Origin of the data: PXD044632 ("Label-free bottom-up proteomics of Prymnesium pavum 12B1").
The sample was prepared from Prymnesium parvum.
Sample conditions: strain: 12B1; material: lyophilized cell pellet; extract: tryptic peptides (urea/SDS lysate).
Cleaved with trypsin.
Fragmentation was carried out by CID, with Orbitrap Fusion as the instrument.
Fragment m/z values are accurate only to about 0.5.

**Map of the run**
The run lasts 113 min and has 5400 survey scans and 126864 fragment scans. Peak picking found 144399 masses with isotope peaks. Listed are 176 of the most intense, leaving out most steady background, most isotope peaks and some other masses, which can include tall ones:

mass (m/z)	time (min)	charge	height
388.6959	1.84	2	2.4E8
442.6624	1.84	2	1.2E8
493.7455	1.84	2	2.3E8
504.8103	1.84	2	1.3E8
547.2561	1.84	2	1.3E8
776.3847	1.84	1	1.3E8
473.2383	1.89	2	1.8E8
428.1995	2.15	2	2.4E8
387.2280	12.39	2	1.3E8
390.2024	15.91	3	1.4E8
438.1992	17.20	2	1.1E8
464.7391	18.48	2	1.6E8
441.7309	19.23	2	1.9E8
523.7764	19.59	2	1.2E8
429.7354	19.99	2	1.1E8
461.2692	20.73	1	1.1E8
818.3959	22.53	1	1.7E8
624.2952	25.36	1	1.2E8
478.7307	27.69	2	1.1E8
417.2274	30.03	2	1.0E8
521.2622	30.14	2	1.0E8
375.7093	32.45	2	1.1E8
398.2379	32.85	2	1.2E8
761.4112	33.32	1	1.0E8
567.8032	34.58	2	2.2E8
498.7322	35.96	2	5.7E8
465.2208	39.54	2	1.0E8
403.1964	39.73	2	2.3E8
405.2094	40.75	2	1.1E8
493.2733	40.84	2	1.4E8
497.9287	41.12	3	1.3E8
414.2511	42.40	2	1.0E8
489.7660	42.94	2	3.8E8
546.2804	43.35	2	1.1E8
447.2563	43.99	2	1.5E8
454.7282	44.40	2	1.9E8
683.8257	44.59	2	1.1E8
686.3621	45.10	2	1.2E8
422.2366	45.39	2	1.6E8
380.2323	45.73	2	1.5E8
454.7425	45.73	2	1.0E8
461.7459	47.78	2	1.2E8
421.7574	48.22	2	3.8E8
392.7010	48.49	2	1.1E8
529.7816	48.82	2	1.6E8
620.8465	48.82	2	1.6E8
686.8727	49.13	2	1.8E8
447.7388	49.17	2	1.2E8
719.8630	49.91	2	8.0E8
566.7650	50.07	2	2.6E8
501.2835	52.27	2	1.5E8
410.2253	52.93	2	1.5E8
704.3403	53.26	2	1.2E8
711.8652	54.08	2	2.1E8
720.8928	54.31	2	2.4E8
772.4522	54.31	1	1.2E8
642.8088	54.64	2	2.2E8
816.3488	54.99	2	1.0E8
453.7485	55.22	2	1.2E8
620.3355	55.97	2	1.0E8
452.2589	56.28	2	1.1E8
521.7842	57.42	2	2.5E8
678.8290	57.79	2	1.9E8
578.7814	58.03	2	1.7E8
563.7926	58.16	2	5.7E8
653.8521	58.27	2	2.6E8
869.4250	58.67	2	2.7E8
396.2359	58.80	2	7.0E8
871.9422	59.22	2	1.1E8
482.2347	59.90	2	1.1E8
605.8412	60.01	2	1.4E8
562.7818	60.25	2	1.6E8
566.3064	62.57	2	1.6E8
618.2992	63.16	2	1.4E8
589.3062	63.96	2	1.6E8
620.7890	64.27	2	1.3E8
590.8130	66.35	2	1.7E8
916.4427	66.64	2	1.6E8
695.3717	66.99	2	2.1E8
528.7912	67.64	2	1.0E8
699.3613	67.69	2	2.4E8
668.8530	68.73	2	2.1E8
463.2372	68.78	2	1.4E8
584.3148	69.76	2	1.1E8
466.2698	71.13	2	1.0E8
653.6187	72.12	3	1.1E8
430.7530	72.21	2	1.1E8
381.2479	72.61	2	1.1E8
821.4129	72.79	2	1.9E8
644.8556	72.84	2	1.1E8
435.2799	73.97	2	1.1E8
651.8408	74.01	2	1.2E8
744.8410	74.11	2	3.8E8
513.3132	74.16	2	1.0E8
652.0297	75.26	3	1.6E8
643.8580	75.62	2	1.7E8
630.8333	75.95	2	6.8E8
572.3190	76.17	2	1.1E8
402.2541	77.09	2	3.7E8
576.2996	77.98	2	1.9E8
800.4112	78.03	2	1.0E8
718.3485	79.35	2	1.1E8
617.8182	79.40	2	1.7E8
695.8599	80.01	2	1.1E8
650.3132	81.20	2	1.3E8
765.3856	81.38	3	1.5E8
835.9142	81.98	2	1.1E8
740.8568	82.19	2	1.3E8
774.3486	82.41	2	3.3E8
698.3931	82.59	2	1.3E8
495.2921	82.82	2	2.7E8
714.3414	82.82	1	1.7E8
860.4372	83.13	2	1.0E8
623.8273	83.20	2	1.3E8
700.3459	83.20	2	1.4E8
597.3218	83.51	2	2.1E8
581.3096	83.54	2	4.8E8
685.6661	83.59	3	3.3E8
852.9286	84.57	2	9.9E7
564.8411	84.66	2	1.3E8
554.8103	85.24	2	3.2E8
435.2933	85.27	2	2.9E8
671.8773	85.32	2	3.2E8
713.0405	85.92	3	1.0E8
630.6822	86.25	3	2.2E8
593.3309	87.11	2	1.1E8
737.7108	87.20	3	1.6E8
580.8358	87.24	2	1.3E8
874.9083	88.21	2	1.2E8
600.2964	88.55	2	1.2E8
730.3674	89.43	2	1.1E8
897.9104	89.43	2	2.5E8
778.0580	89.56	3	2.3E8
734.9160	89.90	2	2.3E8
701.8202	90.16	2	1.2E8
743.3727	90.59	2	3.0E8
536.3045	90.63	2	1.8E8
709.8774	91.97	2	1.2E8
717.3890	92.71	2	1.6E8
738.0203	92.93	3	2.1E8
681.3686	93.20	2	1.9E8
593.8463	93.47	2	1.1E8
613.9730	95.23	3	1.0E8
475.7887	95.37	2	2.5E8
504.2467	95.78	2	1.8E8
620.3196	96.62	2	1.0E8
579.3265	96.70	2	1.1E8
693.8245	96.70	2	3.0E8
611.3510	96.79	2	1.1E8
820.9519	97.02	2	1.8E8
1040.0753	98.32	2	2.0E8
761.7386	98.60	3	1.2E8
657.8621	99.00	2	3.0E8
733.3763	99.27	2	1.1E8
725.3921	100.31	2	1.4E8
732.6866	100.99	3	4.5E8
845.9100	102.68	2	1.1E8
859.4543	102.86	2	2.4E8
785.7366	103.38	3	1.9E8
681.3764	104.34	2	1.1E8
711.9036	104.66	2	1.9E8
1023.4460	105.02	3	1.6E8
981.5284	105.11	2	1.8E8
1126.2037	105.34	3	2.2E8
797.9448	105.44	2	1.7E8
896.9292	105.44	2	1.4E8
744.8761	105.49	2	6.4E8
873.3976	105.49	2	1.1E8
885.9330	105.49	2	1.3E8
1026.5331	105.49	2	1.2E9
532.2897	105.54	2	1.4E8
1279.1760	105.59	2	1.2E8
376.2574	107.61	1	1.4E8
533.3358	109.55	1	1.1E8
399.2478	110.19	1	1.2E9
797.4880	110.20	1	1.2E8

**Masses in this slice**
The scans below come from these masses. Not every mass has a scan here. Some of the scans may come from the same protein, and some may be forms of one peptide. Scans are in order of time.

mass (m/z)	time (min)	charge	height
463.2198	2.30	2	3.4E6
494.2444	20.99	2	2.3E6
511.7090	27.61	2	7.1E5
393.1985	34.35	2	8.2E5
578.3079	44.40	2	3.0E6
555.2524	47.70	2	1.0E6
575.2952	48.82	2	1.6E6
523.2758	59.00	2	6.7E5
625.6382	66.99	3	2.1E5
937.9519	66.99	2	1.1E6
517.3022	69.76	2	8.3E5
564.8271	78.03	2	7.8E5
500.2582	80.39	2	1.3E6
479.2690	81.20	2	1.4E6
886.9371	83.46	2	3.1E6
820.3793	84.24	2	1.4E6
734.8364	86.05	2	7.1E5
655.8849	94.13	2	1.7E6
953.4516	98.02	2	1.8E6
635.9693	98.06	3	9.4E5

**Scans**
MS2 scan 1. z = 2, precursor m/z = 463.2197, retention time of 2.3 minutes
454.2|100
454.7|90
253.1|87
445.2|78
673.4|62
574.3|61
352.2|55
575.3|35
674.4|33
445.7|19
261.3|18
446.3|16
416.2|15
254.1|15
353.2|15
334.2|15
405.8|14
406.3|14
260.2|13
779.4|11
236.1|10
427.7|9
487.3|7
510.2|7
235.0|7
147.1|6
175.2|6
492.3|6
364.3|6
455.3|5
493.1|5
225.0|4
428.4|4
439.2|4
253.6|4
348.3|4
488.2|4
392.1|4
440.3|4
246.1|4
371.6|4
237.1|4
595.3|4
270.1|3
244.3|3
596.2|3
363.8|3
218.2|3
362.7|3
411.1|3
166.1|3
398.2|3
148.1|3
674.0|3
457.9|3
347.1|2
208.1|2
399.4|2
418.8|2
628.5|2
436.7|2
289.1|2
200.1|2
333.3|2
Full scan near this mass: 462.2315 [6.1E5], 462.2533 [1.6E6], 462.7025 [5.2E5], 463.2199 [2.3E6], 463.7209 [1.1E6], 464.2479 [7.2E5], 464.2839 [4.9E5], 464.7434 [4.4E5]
ID: DHVSAPGDK - very strong, 99%
Protein: SEC63 domain-containing protein (AB1Y20_009660, A0AB34K2R6)
Fragment ions:
454.2 prec-H2O++
253.1 b2
673.4 y7
574.3 y6
352.2 b3
416.2 y4
353.2 b3 M+1
334.2 b3-H2O
405.8 y8++
779.4 b8
236.1 b2-NH3
487.3 y5
510.2 b5
235.0 b2-H2O
147.1 y1
492.3 b5-H2O
225.0 a2
439.2 b4
398.2 y4-H2O

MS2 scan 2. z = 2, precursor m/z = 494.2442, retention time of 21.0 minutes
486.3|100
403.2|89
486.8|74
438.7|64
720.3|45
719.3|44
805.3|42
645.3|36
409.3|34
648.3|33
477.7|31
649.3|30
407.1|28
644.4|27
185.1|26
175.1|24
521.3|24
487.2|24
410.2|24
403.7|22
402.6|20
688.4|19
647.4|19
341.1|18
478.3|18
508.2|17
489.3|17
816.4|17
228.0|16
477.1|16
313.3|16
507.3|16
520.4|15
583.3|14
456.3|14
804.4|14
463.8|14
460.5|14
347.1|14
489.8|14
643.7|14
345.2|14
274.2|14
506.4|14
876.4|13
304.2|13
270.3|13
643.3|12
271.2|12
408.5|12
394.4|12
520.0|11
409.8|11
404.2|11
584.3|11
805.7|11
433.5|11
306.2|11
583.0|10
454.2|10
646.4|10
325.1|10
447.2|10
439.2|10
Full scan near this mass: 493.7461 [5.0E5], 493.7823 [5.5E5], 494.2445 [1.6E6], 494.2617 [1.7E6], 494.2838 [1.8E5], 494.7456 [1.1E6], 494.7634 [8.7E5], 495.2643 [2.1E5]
ID: not identified

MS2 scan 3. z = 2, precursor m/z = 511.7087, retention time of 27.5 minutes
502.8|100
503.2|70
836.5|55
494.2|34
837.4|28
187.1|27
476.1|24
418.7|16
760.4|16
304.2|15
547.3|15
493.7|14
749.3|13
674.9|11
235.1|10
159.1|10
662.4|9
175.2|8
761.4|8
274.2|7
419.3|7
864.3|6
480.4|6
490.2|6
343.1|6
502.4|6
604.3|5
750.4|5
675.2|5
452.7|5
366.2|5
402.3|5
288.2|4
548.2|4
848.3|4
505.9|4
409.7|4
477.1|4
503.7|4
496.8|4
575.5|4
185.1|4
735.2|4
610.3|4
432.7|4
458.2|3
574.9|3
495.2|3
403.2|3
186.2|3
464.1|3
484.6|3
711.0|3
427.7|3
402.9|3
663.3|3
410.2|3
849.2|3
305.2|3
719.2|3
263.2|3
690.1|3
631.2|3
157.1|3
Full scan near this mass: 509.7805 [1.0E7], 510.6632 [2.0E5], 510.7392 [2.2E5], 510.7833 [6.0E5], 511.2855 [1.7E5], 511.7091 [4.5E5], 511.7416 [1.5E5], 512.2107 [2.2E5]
ID: GESSDGWER - very strong, 99%
Protein: Non-specific serine/threonine protein kinase (AB1Y20_014301, A0AB34IFE2)
Fragment ions:
502.8 prec-H2O++
836.5 y7
837.4 y7 M+1
187.1 b2
476.1 b5
418.7 y7++
304.2 y2
547.3 y4
749.3 y6
662.4 y5
175.2 y1
274.2 b3
490.2 y3
343.1 b4-H2O
750.4 y6 M+1
548.2 y4 M+1
848.3 b8
477.1 b5 M+1
458.2 b5-H2O
663.3 y5 M+1
849.2 b8 M+1
719.2 b7

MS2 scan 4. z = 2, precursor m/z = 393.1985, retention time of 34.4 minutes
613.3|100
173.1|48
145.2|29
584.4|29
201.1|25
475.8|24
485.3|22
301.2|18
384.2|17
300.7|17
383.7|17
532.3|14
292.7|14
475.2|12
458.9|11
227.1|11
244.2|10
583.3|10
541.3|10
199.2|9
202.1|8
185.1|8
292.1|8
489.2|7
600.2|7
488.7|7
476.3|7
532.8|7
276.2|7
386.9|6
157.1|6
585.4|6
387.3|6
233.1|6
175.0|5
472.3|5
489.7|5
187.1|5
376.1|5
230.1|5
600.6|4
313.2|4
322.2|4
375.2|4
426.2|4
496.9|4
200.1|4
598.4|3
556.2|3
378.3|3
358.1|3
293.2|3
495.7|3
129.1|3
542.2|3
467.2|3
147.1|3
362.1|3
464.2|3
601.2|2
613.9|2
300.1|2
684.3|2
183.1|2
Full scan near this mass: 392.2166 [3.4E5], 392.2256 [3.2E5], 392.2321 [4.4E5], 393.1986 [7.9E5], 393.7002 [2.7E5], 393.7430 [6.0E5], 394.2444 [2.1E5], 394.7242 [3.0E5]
ID: TAGAYFR - very strong, 99%
Protein: Non-specific serine/threonine protein kinase (AB1Y20_014301, A0AB34IFE2)
Fragment ions:
613.3 y5
173.1 b2
145.2 a2
485.3 y3
301.2 b4
384.2 prec-H2O++
583.3 a6
230.1 b3
322.2 y2
464.2 b5
684.3 y6

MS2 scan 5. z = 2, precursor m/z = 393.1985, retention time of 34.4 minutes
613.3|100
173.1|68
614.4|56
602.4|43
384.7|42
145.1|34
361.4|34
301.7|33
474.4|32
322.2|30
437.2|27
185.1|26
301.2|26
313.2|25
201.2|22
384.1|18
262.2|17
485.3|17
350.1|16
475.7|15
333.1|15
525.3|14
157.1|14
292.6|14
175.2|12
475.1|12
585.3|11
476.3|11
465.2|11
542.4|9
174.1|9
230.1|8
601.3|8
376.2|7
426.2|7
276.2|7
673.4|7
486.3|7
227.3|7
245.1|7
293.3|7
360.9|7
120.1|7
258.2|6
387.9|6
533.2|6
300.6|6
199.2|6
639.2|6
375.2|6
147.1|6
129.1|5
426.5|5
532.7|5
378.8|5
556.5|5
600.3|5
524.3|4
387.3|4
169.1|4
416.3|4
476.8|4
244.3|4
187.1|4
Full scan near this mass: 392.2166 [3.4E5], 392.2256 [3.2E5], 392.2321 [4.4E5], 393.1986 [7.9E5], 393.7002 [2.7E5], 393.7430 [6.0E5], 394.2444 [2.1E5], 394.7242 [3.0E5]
The same precursor as scan 4 and at about the same time. Recurring here: scan 4's b2, b3, b4, y2, y3 and y5.
ID: TAGAYFR - very strong, 98%
Protein: Non-specific serine/threonine protein kinase (AB1Y20_014301, A0AB34IFE2)
Fragment ions:
613.3 y5
173.1 b2
145.1 a2
322.2 y2
301.2 b4
384.1 prec-H2O++
485.3 y3
157.1 y1-H2O
175.2 y1
230.1 b3
486.3 y3 M+1
120.1 immonium F

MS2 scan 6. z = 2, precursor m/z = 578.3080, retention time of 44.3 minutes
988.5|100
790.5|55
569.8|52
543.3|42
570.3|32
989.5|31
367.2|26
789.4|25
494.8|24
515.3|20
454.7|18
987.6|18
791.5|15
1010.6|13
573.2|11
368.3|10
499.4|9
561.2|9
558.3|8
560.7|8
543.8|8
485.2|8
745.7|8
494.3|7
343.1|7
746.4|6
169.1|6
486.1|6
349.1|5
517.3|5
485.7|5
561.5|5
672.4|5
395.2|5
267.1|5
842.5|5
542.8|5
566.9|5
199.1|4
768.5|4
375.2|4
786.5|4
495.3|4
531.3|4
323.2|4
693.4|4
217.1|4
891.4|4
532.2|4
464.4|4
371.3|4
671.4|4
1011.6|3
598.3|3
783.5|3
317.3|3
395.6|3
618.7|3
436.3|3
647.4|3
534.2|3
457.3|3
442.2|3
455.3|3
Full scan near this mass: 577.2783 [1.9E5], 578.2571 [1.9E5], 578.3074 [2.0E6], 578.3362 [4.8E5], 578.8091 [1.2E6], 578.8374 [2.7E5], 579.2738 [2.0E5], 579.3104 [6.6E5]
ID: APPTPGTYPVR - very strong, 99%
Protein: SEC63 domain-containing protein (AB1Y20_009660, A0AB34K2R6)
Fragment ions:
367.2 b4
789.4 y7
987.6 y9
169.1 b2
349.1 b4-H2O
517.3 y4-NH3
464.4 b5
371.3 y3
436.3 a5

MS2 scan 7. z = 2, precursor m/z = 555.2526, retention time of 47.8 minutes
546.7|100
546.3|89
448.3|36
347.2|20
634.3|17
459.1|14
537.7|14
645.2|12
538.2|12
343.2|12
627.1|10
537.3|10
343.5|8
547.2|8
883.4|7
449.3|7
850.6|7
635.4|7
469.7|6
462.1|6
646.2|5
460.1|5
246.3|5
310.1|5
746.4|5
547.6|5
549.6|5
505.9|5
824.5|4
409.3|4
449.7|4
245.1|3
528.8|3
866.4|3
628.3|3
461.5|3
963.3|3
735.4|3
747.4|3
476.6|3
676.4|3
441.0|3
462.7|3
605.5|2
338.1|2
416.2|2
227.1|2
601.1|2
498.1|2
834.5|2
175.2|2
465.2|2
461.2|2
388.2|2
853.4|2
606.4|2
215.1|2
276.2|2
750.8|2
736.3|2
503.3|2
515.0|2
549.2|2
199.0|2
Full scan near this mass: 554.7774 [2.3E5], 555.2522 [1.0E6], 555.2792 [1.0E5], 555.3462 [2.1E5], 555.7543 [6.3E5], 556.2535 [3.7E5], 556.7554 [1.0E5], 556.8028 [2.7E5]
ID: QMDTWTTAR - very strong, 99%
Protein: Non-specific serine/threonine protein kinase (AB1Y20_014301, A0AB34IFE2)
Fragment ions:
546.7 prec-H2O++
448.3 y4
347.2 y3
634.3 y5
459.1 b4-NH3
645.2 b5-NH3
449.3 y4 M+1
635.4 y5 M+1
646.2 b5-NH3 M+1
460.1 b4-NH3 M+1
246.3 y2
746.4 b6-NH3
747.4 b6-NH3 M+1
175.2 y1

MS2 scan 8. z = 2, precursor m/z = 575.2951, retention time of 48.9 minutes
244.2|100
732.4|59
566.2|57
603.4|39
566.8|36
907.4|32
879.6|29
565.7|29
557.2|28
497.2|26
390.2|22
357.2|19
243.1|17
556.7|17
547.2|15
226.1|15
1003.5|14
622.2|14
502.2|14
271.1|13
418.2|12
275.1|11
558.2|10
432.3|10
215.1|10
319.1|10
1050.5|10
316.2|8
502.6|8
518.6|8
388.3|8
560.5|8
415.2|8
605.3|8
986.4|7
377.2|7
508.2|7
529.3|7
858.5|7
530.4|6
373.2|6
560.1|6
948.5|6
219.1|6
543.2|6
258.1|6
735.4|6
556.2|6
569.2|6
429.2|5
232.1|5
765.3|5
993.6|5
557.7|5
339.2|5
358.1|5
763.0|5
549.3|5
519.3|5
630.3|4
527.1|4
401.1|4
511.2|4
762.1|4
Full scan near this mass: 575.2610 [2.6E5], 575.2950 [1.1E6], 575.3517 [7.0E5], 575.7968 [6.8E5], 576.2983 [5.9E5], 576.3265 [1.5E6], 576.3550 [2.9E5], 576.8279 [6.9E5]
ID: VGNFETNLQK - very strong, 99%
Protein: Protein kinase domain-containing protein (AB1Y20_020894, A0AB34JYU0)
Fragment ions:
732.4 y6
566.2 prec-H2O++
603.4 y5
879.6 y7
497.2 y8++
390.2 a4
243.1 a3
547.2 b5
1003.5 b9
502.2 y4
271.1 b3
418.2 b4
275.1 y2
1050.5 y9
388.3 y3
986.4 b9-NH3
529.3 b5-H2O
858.5 b8-NH3
258.1 y2-NH3
993.6 y8
630.3 b6-H2O
401.1 b4-NH3

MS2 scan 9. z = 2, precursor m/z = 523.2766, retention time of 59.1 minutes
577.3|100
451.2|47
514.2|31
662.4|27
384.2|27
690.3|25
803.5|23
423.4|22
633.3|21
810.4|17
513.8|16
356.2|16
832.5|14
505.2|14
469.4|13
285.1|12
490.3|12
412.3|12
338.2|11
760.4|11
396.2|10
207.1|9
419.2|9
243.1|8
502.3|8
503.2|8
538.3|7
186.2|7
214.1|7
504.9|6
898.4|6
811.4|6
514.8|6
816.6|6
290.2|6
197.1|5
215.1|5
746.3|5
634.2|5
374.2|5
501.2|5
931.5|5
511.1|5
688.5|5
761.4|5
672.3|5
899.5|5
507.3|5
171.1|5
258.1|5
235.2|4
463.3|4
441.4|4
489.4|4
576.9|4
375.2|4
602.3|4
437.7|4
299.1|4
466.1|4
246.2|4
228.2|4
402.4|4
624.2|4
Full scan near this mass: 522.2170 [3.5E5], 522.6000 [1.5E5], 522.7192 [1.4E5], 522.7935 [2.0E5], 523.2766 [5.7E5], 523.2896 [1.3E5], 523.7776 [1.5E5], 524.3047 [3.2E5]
ID: ELLISAEDR - very strong, 99%
Protein: Non-specific serine/threonine protein kinase (AB1Y20_014301, A0AB34IFE2)
Fragment ions:
577.3 y5
451.2 b4-H2O
514.2 prec-H2O++
690.3 y6
803.5 y7
356.2 b3
469.4 b4
490.3 y4
338.2 b3-H2O
419.2 y3
243.1 b2
538.3 b5-H2O
290.2 y2

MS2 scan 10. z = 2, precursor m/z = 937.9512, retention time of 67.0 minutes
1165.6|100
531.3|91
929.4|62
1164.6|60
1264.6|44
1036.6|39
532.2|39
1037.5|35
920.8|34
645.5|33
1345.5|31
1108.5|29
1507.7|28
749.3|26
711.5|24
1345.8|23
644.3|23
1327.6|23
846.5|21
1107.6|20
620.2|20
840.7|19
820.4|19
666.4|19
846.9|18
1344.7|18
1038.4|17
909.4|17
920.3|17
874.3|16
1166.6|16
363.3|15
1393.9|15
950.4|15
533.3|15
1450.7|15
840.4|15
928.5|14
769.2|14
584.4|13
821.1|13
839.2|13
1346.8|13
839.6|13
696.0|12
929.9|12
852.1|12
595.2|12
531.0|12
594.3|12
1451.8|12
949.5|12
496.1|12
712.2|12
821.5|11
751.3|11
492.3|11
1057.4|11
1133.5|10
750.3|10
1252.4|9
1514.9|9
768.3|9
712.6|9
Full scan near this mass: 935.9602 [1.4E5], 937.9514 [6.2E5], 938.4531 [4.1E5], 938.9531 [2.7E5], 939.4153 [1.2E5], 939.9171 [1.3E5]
ID: LALAGGEVGASEAEQETSR - very strong, 99%
Protein: Non-specific serine/threonine protein kinase (AB1Y20_014301, A0AB34IFE2)
Fragment ions:
929.4 prec-H2O++
1164.6 y11
1036.6 y9
1108.5 b13-H2O
749.3 y6
711.5 b8
1107.6 y10
620.2 y5
820.4 y7
363.3 y3
584.4 a7
839.6 b10
594.3 b7-H2O
949.5 y8
492.3 y4
750.3 y6 M+1
768.3 b9

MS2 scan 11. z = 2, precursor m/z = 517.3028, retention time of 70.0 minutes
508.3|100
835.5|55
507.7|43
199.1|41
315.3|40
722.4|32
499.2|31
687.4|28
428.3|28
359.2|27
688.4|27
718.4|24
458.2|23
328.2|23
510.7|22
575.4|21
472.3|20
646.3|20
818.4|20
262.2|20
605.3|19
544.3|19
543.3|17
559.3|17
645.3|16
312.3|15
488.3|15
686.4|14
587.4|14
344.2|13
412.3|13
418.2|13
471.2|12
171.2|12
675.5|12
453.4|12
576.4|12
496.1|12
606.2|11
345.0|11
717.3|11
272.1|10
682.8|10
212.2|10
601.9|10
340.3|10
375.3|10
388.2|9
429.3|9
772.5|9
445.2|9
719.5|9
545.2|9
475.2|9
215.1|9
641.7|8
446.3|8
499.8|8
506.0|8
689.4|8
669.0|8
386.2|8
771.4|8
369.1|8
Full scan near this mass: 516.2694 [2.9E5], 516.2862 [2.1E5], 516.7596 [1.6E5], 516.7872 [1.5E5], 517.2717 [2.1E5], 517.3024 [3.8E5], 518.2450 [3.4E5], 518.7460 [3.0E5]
ID: VVIYSLPSR - very strong, 99%
Protein: Non-specific serine/threonine protein kinase (AB1Y20_014301, A0AB34IFE2)
Fragment ions:
508.3 prec-H2O++
835.5 y7
199.1 b2
722.4 y6
359.2 y3
472.3 y4
818.4 y7-NH3
262.2 y2
544.3 b5-H2O
559.3 y5
312.3 b3
418.2 y7++
171.2 a2
772.5 b7
545.2 b5-H2O M+1
475.2 b4

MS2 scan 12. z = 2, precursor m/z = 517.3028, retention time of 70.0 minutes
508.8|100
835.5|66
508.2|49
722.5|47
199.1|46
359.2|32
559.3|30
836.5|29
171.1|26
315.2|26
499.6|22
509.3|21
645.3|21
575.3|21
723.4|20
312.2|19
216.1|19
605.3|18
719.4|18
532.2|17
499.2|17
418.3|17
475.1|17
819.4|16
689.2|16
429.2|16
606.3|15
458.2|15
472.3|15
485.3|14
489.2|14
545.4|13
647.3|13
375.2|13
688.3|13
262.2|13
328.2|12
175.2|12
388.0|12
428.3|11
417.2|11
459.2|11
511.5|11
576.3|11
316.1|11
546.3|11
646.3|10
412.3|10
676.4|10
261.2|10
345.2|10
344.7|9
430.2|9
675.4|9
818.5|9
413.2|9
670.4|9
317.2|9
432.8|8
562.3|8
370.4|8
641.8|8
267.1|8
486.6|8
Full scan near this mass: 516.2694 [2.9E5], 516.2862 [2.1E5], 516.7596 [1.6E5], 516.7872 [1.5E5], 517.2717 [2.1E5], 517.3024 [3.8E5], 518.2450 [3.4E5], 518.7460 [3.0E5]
The same precursor as scan 11 and at about the same time. The peaks in common include scan 11's b3, y2, y3, y4, y5, y6, y7 and y7++.
ID: VVIYSLPSR - very strong, 99%
Protein: Non-specific serine/threonine protein kinase (AB1Y20_014301, A0AB34IFE2)
Fragment ions:
508.8 prec-H2O++
835.5 y7
722.5 y6
199.1 b2
359.2 y3
559.3 y5
836.5 y7 M+1
171.1 a2
723.4 y6 M+1
312.2 b3
418.3 y7++
472.3 y4
262.2 y2
175.2 y1
675.4 b6
562.3 b5

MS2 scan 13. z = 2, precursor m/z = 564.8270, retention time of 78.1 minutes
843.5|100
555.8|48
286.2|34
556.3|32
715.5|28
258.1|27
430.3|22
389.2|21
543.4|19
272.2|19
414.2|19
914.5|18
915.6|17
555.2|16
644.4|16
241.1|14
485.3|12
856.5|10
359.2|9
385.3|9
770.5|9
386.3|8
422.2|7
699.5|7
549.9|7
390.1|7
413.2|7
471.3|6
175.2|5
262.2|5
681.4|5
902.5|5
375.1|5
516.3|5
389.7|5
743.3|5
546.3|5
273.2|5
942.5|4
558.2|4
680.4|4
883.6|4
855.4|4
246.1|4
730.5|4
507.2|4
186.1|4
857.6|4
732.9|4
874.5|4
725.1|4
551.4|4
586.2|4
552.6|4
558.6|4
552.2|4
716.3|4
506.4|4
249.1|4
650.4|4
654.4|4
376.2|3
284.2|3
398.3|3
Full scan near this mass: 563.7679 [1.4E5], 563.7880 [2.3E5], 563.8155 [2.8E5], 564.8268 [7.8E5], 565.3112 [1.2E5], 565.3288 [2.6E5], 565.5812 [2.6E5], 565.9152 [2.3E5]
ID: WVQATLAIAR - very strong, 99%
Protein: SEC63 domain-containing protein (AB1Y20_009660, A0AB34K2R6)
Fragment ions:
843.5 y8
555.8 prec-H2O++
286.2 b2
715.5 y7
258.1 a2
430.3 y4
543.4 y5
272.2 y5++
414.2 b3
644.4 y6
485.3 b4
359.2 y3
770.5 b7
422.2 y8++
699.5 b6
175.2 y1
681.4 b6-H2O
883.6 b8
246.1 y2
716.3 y7 M+1

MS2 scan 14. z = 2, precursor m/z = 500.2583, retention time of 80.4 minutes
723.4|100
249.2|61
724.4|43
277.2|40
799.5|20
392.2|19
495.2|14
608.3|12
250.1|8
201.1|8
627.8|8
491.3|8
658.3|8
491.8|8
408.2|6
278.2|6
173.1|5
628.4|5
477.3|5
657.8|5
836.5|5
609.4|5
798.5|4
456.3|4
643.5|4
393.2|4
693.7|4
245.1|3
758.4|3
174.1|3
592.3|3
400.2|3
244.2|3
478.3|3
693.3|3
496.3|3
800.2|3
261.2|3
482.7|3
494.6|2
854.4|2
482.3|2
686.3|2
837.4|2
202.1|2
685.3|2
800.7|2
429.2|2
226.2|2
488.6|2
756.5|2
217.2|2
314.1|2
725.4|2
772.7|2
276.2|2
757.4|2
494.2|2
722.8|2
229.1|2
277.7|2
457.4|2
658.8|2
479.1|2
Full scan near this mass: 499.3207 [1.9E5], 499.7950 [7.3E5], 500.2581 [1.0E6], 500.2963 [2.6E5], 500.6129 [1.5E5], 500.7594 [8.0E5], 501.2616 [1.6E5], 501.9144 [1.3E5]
ID: YLDLSFNK - very strong, 99%
Protein: Non-specific serine/threonine protein kinase (AB1Y20_014301, A0AB34IFE2)
Fragment ions:
723.4 y6
249.2 a2
724.4 y6 M+1
277.2 b2
392.2 b3
495.2 y4
608.3 y5
408.2 y3
609.4 y5 M+1
393.2 b3 M+1
592.3 b5
244.2 y2-NH3
496.3 y4 M+1
261.2 y2

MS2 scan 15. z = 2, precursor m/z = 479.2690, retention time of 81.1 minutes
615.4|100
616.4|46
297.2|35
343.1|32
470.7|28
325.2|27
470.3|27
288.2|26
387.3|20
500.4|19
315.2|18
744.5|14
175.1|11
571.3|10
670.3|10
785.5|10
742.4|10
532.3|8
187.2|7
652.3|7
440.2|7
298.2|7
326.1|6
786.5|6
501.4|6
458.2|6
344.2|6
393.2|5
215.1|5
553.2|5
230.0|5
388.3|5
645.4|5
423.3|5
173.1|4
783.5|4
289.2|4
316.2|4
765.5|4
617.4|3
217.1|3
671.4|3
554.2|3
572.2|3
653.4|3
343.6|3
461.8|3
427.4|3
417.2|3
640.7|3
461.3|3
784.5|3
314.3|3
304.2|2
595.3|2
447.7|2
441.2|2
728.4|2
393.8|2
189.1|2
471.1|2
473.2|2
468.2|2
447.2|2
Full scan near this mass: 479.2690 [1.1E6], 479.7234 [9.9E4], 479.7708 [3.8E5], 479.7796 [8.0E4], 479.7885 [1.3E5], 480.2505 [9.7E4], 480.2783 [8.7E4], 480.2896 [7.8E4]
ID: GDGIDLVLR - very strong, 99%
Protein: Non-specific serine/threonine protein kinase (AB1Y20_014301, A0AB34IFE2)
Fragment ions:
615.4 y5
616.4 y5 M+1
343.1 b4
325.2 b4-H2O
470.3 prec-H2O++
288.2 y2
387.3 y3
500.4 y4
175.1 y1
571.3 b6
670.3 b7
785.5 y7
652.3 b7-H2O
440.2 b5-H2O
786.5 y7 M+1
501.4 y4 M+1
458.2 b5
553.2 b6-H2O
230.0 b3
388.3 y3 M+1
173.1 b2
783.5 b8
765.5 b8-H2O
671.4 b7 M+1
572.2 b6 M+1
653.4 b7-H2O M+1
784.5 b8 M+1
441.2 b5-H2O M+1
728.4 y6

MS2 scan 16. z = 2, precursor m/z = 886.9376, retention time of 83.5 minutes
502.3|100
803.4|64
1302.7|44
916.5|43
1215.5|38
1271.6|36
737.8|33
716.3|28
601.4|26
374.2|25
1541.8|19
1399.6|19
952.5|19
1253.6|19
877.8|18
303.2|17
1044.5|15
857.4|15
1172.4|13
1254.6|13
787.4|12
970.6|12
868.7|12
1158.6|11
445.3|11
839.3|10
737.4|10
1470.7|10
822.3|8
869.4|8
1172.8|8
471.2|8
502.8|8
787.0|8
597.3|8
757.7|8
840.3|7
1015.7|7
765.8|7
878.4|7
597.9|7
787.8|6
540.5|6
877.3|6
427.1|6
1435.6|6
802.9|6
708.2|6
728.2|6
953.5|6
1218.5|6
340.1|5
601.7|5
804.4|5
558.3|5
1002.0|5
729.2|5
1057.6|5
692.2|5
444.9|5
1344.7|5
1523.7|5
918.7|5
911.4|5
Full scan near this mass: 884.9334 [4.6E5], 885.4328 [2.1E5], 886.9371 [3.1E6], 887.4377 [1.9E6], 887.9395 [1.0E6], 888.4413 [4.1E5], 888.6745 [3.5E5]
ID: ELDLSGNQLSDVGAAAGR - very strong, 99%
Protein: Non-specific serine/threonine protein kinase (AB1Y20_014301, A0AB34IFE2)
Fragment ions:
502.3 y6
803.4 y9
1302.7 y14
916.5 y10
1215.5 y13
1271.6 b12
716.3 y8
601.4 y7
374.2 y4
1541.8 b16
1399.6 b14
952.5 b9-H2O
1253.6 b12-H2O
877.8 prec-H2O++
303.2 y3
1044.5 y11
857.4 b8
1172.4 b11
970.6 b9
1158.6 y12
445.3 y5
839.3 b8-H2O
1470.7 b15
822.3 y17++
471.2 b4
597.3 b6-H2O
765.8 y16++
340.1 b3-H2O
804.4 y9 M+1
558.3 b5
1057.6 b10
1523.7 b16-H2O

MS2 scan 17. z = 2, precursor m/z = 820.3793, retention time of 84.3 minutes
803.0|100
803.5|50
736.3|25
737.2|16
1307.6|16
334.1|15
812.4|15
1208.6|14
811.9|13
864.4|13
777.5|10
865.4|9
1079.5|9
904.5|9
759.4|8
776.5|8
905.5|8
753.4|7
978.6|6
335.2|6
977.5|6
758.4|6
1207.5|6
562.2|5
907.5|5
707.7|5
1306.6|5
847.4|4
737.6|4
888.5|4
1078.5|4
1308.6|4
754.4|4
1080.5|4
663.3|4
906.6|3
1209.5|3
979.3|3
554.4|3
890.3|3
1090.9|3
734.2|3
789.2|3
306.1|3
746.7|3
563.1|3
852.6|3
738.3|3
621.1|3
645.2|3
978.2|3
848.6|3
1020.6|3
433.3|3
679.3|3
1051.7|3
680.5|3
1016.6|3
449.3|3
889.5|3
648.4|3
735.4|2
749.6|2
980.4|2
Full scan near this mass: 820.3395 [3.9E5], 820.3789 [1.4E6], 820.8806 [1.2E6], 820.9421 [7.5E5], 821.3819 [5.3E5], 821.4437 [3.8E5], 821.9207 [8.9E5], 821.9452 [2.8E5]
ID: FWVETLQGDDSGASK - very strong, 99%
Protein: Non-specific serine/threonine protein kinase (AB1Y20_014301, A0AB34IFE2)
Fragment ions:
736.3 y8
1307.6 a12
334.1 b2
864.4 y9
904.5 b7
759.4 b6-NH3
776.5 b6
977.5 y10
758.4 b6-H2O
1207.5 y12
562.2 b4
1306.6 y13
847.4 y9-NH3
1078.5 y11
663.3 b5
306.1 a2
848.6 y9-NH3 M+1
433.3 b3
679.3 y7
449.3 y5

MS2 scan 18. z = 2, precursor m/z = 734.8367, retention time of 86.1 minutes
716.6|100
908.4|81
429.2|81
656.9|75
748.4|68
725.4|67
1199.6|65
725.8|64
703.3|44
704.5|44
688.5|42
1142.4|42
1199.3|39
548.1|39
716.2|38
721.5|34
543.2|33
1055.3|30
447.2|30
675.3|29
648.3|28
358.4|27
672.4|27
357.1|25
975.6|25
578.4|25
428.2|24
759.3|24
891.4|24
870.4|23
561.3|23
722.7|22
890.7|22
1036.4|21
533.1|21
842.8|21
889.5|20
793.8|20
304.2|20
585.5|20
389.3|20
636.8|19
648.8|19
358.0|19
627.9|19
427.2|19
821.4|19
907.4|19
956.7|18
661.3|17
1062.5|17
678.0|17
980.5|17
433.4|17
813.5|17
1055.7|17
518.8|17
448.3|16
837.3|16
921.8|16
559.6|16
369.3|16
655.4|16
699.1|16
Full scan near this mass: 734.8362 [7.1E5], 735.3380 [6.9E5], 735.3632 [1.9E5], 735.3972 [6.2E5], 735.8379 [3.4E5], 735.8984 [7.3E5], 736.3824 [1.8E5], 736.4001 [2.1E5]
ID: GVLGSFC[Carbamidomethyl]SLDEER - very strong, 99%
Protein: Non-specific serine/threonine protein kinase (AB1Y20_014301, A0AB34IFE2)
Fragment ions:
908.4 y7
656.9 y11++
748.4 y6
725.4 prec-H2O++
1199.6 y10
703.3 b7-H2O
1142.4 y9
548.1 y4
721.5 b7
543.2 b6-H2O
1055.3 y8
561.3 b6
1036.4 b10
304.2 y2
661.3 y5

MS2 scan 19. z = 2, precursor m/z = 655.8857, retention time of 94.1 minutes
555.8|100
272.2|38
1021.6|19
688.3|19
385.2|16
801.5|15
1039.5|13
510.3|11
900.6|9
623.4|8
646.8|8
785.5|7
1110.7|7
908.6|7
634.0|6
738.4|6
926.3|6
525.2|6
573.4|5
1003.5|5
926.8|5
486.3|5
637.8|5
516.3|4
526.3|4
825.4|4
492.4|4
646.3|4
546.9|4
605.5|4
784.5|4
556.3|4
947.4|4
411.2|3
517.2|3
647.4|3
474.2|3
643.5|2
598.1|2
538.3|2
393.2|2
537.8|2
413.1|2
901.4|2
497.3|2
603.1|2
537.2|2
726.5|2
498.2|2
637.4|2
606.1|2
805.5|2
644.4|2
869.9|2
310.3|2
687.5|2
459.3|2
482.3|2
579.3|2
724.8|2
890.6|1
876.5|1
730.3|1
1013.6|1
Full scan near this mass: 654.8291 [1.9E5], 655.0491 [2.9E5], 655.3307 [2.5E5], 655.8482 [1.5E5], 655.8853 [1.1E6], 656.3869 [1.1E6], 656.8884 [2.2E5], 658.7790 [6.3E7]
ID: SLPIVLDSTLPR - very strong, 99%
Protein: Non-specific serine/threonine protein kinase (AB1Y20_014301, A0AB34IFE2)
Fragment ions:
555.8 y10++
272.2 y2
1021.6 b10-H2O
688.3 y6
385.2 y3
801.5 y7
1039.5 b10
510.3 b5
900.6 y8
623.4 b6
646.8 prec-H2O++
1110.7 y10
908.6 b9-H2O
738.4 b7
926.3 b9
573.4 y5
486.3 y4
825.4 b8
492.4 b5-H2O
605.5 b6-H2O
784.5 y7-NH3
411.2 b4
393.2 b4-H2O
901.4 y8 M+1

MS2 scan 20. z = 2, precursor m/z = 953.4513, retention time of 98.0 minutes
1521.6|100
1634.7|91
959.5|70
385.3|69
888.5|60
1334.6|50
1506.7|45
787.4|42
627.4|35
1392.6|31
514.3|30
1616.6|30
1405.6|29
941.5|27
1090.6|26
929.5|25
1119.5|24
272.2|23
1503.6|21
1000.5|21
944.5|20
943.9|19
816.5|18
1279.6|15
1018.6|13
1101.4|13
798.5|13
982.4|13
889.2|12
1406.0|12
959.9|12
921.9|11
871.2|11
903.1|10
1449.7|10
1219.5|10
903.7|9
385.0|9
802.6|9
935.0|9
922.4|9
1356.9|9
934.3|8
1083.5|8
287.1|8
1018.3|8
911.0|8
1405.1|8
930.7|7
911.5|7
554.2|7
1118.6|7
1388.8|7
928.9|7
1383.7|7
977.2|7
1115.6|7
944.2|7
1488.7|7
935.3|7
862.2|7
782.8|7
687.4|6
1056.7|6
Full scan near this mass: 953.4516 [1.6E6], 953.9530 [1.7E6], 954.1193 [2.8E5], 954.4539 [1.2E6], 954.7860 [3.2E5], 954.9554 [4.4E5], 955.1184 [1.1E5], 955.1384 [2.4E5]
ID: SAGALTADEMATC[Carbamidomethyl]LELPR - very strong, 99%
Protein: SEC63 domain-containing protein (AB1Y20_009660, A0AB34K2R6)
Fragment ions:
1521.6 b15
1634.7 b16
959.5 y8
385.3 y3
888.5 y7
1334.6 y11
1506.7 y13
787.4 y6
627.4 y5
1392.6 b14
514.3 y4
1405.6 y12
941.5 y8-H2O
1090.6 y9
929.5 b10-H2O
1119.5 b12
272.2 y2
1503.6 b15-H2O
1000.5 b11-H2O
944.5 prec-H2O++
816.5 b9
1279.6 b13
1018.6 b11
798.5 b9-H2O
1219.5 y10
287.1 b4
554.2 b7-H2O
1488.7 y13-H2O
687.4 b8

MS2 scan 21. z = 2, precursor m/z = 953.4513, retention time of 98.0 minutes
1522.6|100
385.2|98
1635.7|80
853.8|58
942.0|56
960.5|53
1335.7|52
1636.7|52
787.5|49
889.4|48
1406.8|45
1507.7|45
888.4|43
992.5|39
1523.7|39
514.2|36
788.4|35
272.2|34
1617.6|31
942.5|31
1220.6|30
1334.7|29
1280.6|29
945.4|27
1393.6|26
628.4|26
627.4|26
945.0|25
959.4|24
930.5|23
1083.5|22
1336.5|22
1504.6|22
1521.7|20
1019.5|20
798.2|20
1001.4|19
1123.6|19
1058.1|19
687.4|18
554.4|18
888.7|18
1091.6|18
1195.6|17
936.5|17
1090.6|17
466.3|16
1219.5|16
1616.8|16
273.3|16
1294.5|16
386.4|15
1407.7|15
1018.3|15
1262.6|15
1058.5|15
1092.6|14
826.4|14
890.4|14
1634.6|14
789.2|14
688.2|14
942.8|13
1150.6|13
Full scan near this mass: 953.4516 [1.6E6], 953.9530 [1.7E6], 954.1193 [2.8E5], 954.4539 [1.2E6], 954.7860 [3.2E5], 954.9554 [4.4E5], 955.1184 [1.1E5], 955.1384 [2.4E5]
The same precursor as scan 20 and at about the same time. Shared peaks include scan 20's y4, y5, y6, y7, y8, y9, y10 and y11.
ID: SAGALTADEMATC[Carbamidomethyl]LELPR - very strong, 99%
Protein: SEC63 domain-containing protein (AB1Y20_009660, A0AB34K2R6)
Fragment ions:
385.2 y3
787.5 y6
888.4 y7
514.2 y4
272.2 y2
1334.7 y11
627.4 y5
959.4 y8
1521.7 b15
798.2 b9-H2O
687.4 b8
554.4 b7-H2O
1090.6 y9
1219.5 y10
1616.8 b16-H2O
386.4 y3 M+1
1018.3 b11
1634.6 b16

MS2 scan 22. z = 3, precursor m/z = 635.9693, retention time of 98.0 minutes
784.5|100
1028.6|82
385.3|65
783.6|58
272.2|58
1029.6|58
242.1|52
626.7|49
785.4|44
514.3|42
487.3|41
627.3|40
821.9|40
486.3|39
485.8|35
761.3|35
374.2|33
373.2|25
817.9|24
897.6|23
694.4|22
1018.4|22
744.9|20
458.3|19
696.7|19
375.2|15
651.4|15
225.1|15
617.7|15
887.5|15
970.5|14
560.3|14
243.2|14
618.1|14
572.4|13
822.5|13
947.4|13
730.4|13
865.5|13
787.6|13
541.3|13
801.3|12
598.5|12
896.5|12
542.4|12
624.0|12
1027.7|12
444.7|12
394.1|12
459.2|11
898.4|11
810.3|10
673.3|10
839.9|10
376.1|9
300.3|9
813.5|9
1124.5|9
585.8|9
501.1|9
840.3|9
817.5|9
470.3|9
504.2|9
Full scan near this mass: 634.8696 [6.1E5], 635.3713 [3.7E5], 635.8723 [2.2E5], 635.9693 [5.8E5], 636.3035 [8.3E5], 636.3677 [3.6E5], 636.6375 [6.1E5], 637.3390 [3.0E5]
Same neutral mass as scan 20, in a different charge state and at about the same time. The peaks in common include scan 20's b11, y2, y3, y4, y5 and y6.
ID: SAGALTADEMATC[Carbamidomethyl]LELPR - very strong, 99%
Protein: SEC63 domain-containing protein (AB1Y20_009660, A0AB34K2R6)
Fragment ions:
385.3 y3
272.2 y2
514.3 y4
627.3 y5
761.3 b15++
817.9 b16++
1018.4 b11
696.7 b14++
560.3 b12++
572.4 b7
947.4 b10
865.5 y16-H2O++
787.6 y6
810.3 y14++

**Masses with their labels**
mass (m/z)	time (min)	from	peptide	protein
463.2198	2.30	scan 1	DHVSAPGDK	SEC63 domain-containing protein (A0AB34K2R6)
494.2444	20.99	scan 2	unknown	-
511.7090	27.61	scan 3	GESSDGWER	Non-specific serine/threonine protein kinase (A0AB34IFE2)
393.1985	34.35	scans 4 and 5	TAGAYFR	Non-specific serine/threonine protein kinase (A0AB34IFE2)
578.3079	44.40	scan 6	APPTPGTYPVR	SEC63 domain-containing protein (A0AB34K2R6)
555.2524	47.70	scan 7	QMDTWTTAR	Non-specific serine/threonine protein kinase (A0AB34IFE2)
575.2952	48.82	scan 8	VGNFETNLQK	Protein kinase domain-containing protein (A0AB34JYU0)
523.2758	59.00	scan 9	ELLISAEDR	Non-specific serine/threonine protein kinase (A0AB34IFE2)
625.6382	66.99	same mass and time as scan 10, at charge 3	LALAGGEVGASEAEQETSR	Non-specific serine/threonine protein kinase (A0AB34IFE2)
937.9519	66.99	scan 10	LALAGGEVGASEAEQETSR	Non-specific serine/threonine protein kinase (A0AB34IFE2)
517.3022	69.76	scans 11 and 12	VVIYSLPSR	Non-specific serine/threonine protein kinase (A0AB34IFE2)
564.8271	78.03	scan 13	WVQATLAIAR	SEC63 domain-containing protein (A0AB34K2R6)
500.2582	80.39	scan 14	YLDLSFNK	Non-specific serine/threonine protein kinase (A0AB34IFE2)
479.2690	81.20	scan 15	GDGIDLVLR	Non-specific serine/threonine protein kinase (A0AB34IFE2)
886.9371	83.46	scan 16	ELDLSGNQLSDVGAAAGR	Non-specific serine/threonine protein kinase (A0AB34IFE2)
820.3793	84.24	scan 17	FWVETLQGDDSGASK	Non-specific serine/threonine protein kinase (A0AB34IFE2)
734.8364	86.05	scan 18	GVLGSFC[Carbamidomethyl]SLDEER	Non-specific serine/threonine protein kinase (A0AB34IFE2)
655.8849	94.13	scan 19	SLPIVLDSTLPR	Non-specific serine/threonine protein kinase (A0AB34IFE2)
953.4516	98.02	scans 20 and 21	SAGALTADEMATC[Carbamidomethyl]LELPR	SEC63 domain-containing protein (A0AB34K2R6)
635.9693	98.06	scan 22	SAGALTADEMATC[Carbamidomethyl]LELPR	SEC63 domain-containing protein (A0AB34K2R6)

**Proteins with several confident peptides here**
- Scans 1, 6, 13, 20, 21 and 22: 4 peptides of SEC63 domain-containing protein (AB1Y20_009660, A0AB34K2R6). These scans cover residues 105-122, 177-186, 252-260 and 318-328 of its 358 residues.
- Scans 3, 4, 5, 7, 9, 10, 11, 12, 14, 15, 16, 17, 18 and 19: 12 peptides of Non-specific serine/threonine protein kinase (AB1Y20_014301, A0AB34IFE2). These scans cover residues 189-206, 233-240, 279-287, 655-663, 785-793, 867-875, 1142-1148, 1331-1339, 1468-1486, 1554-1568, 1734-1746 and 1921-1932 of its 2088 residues.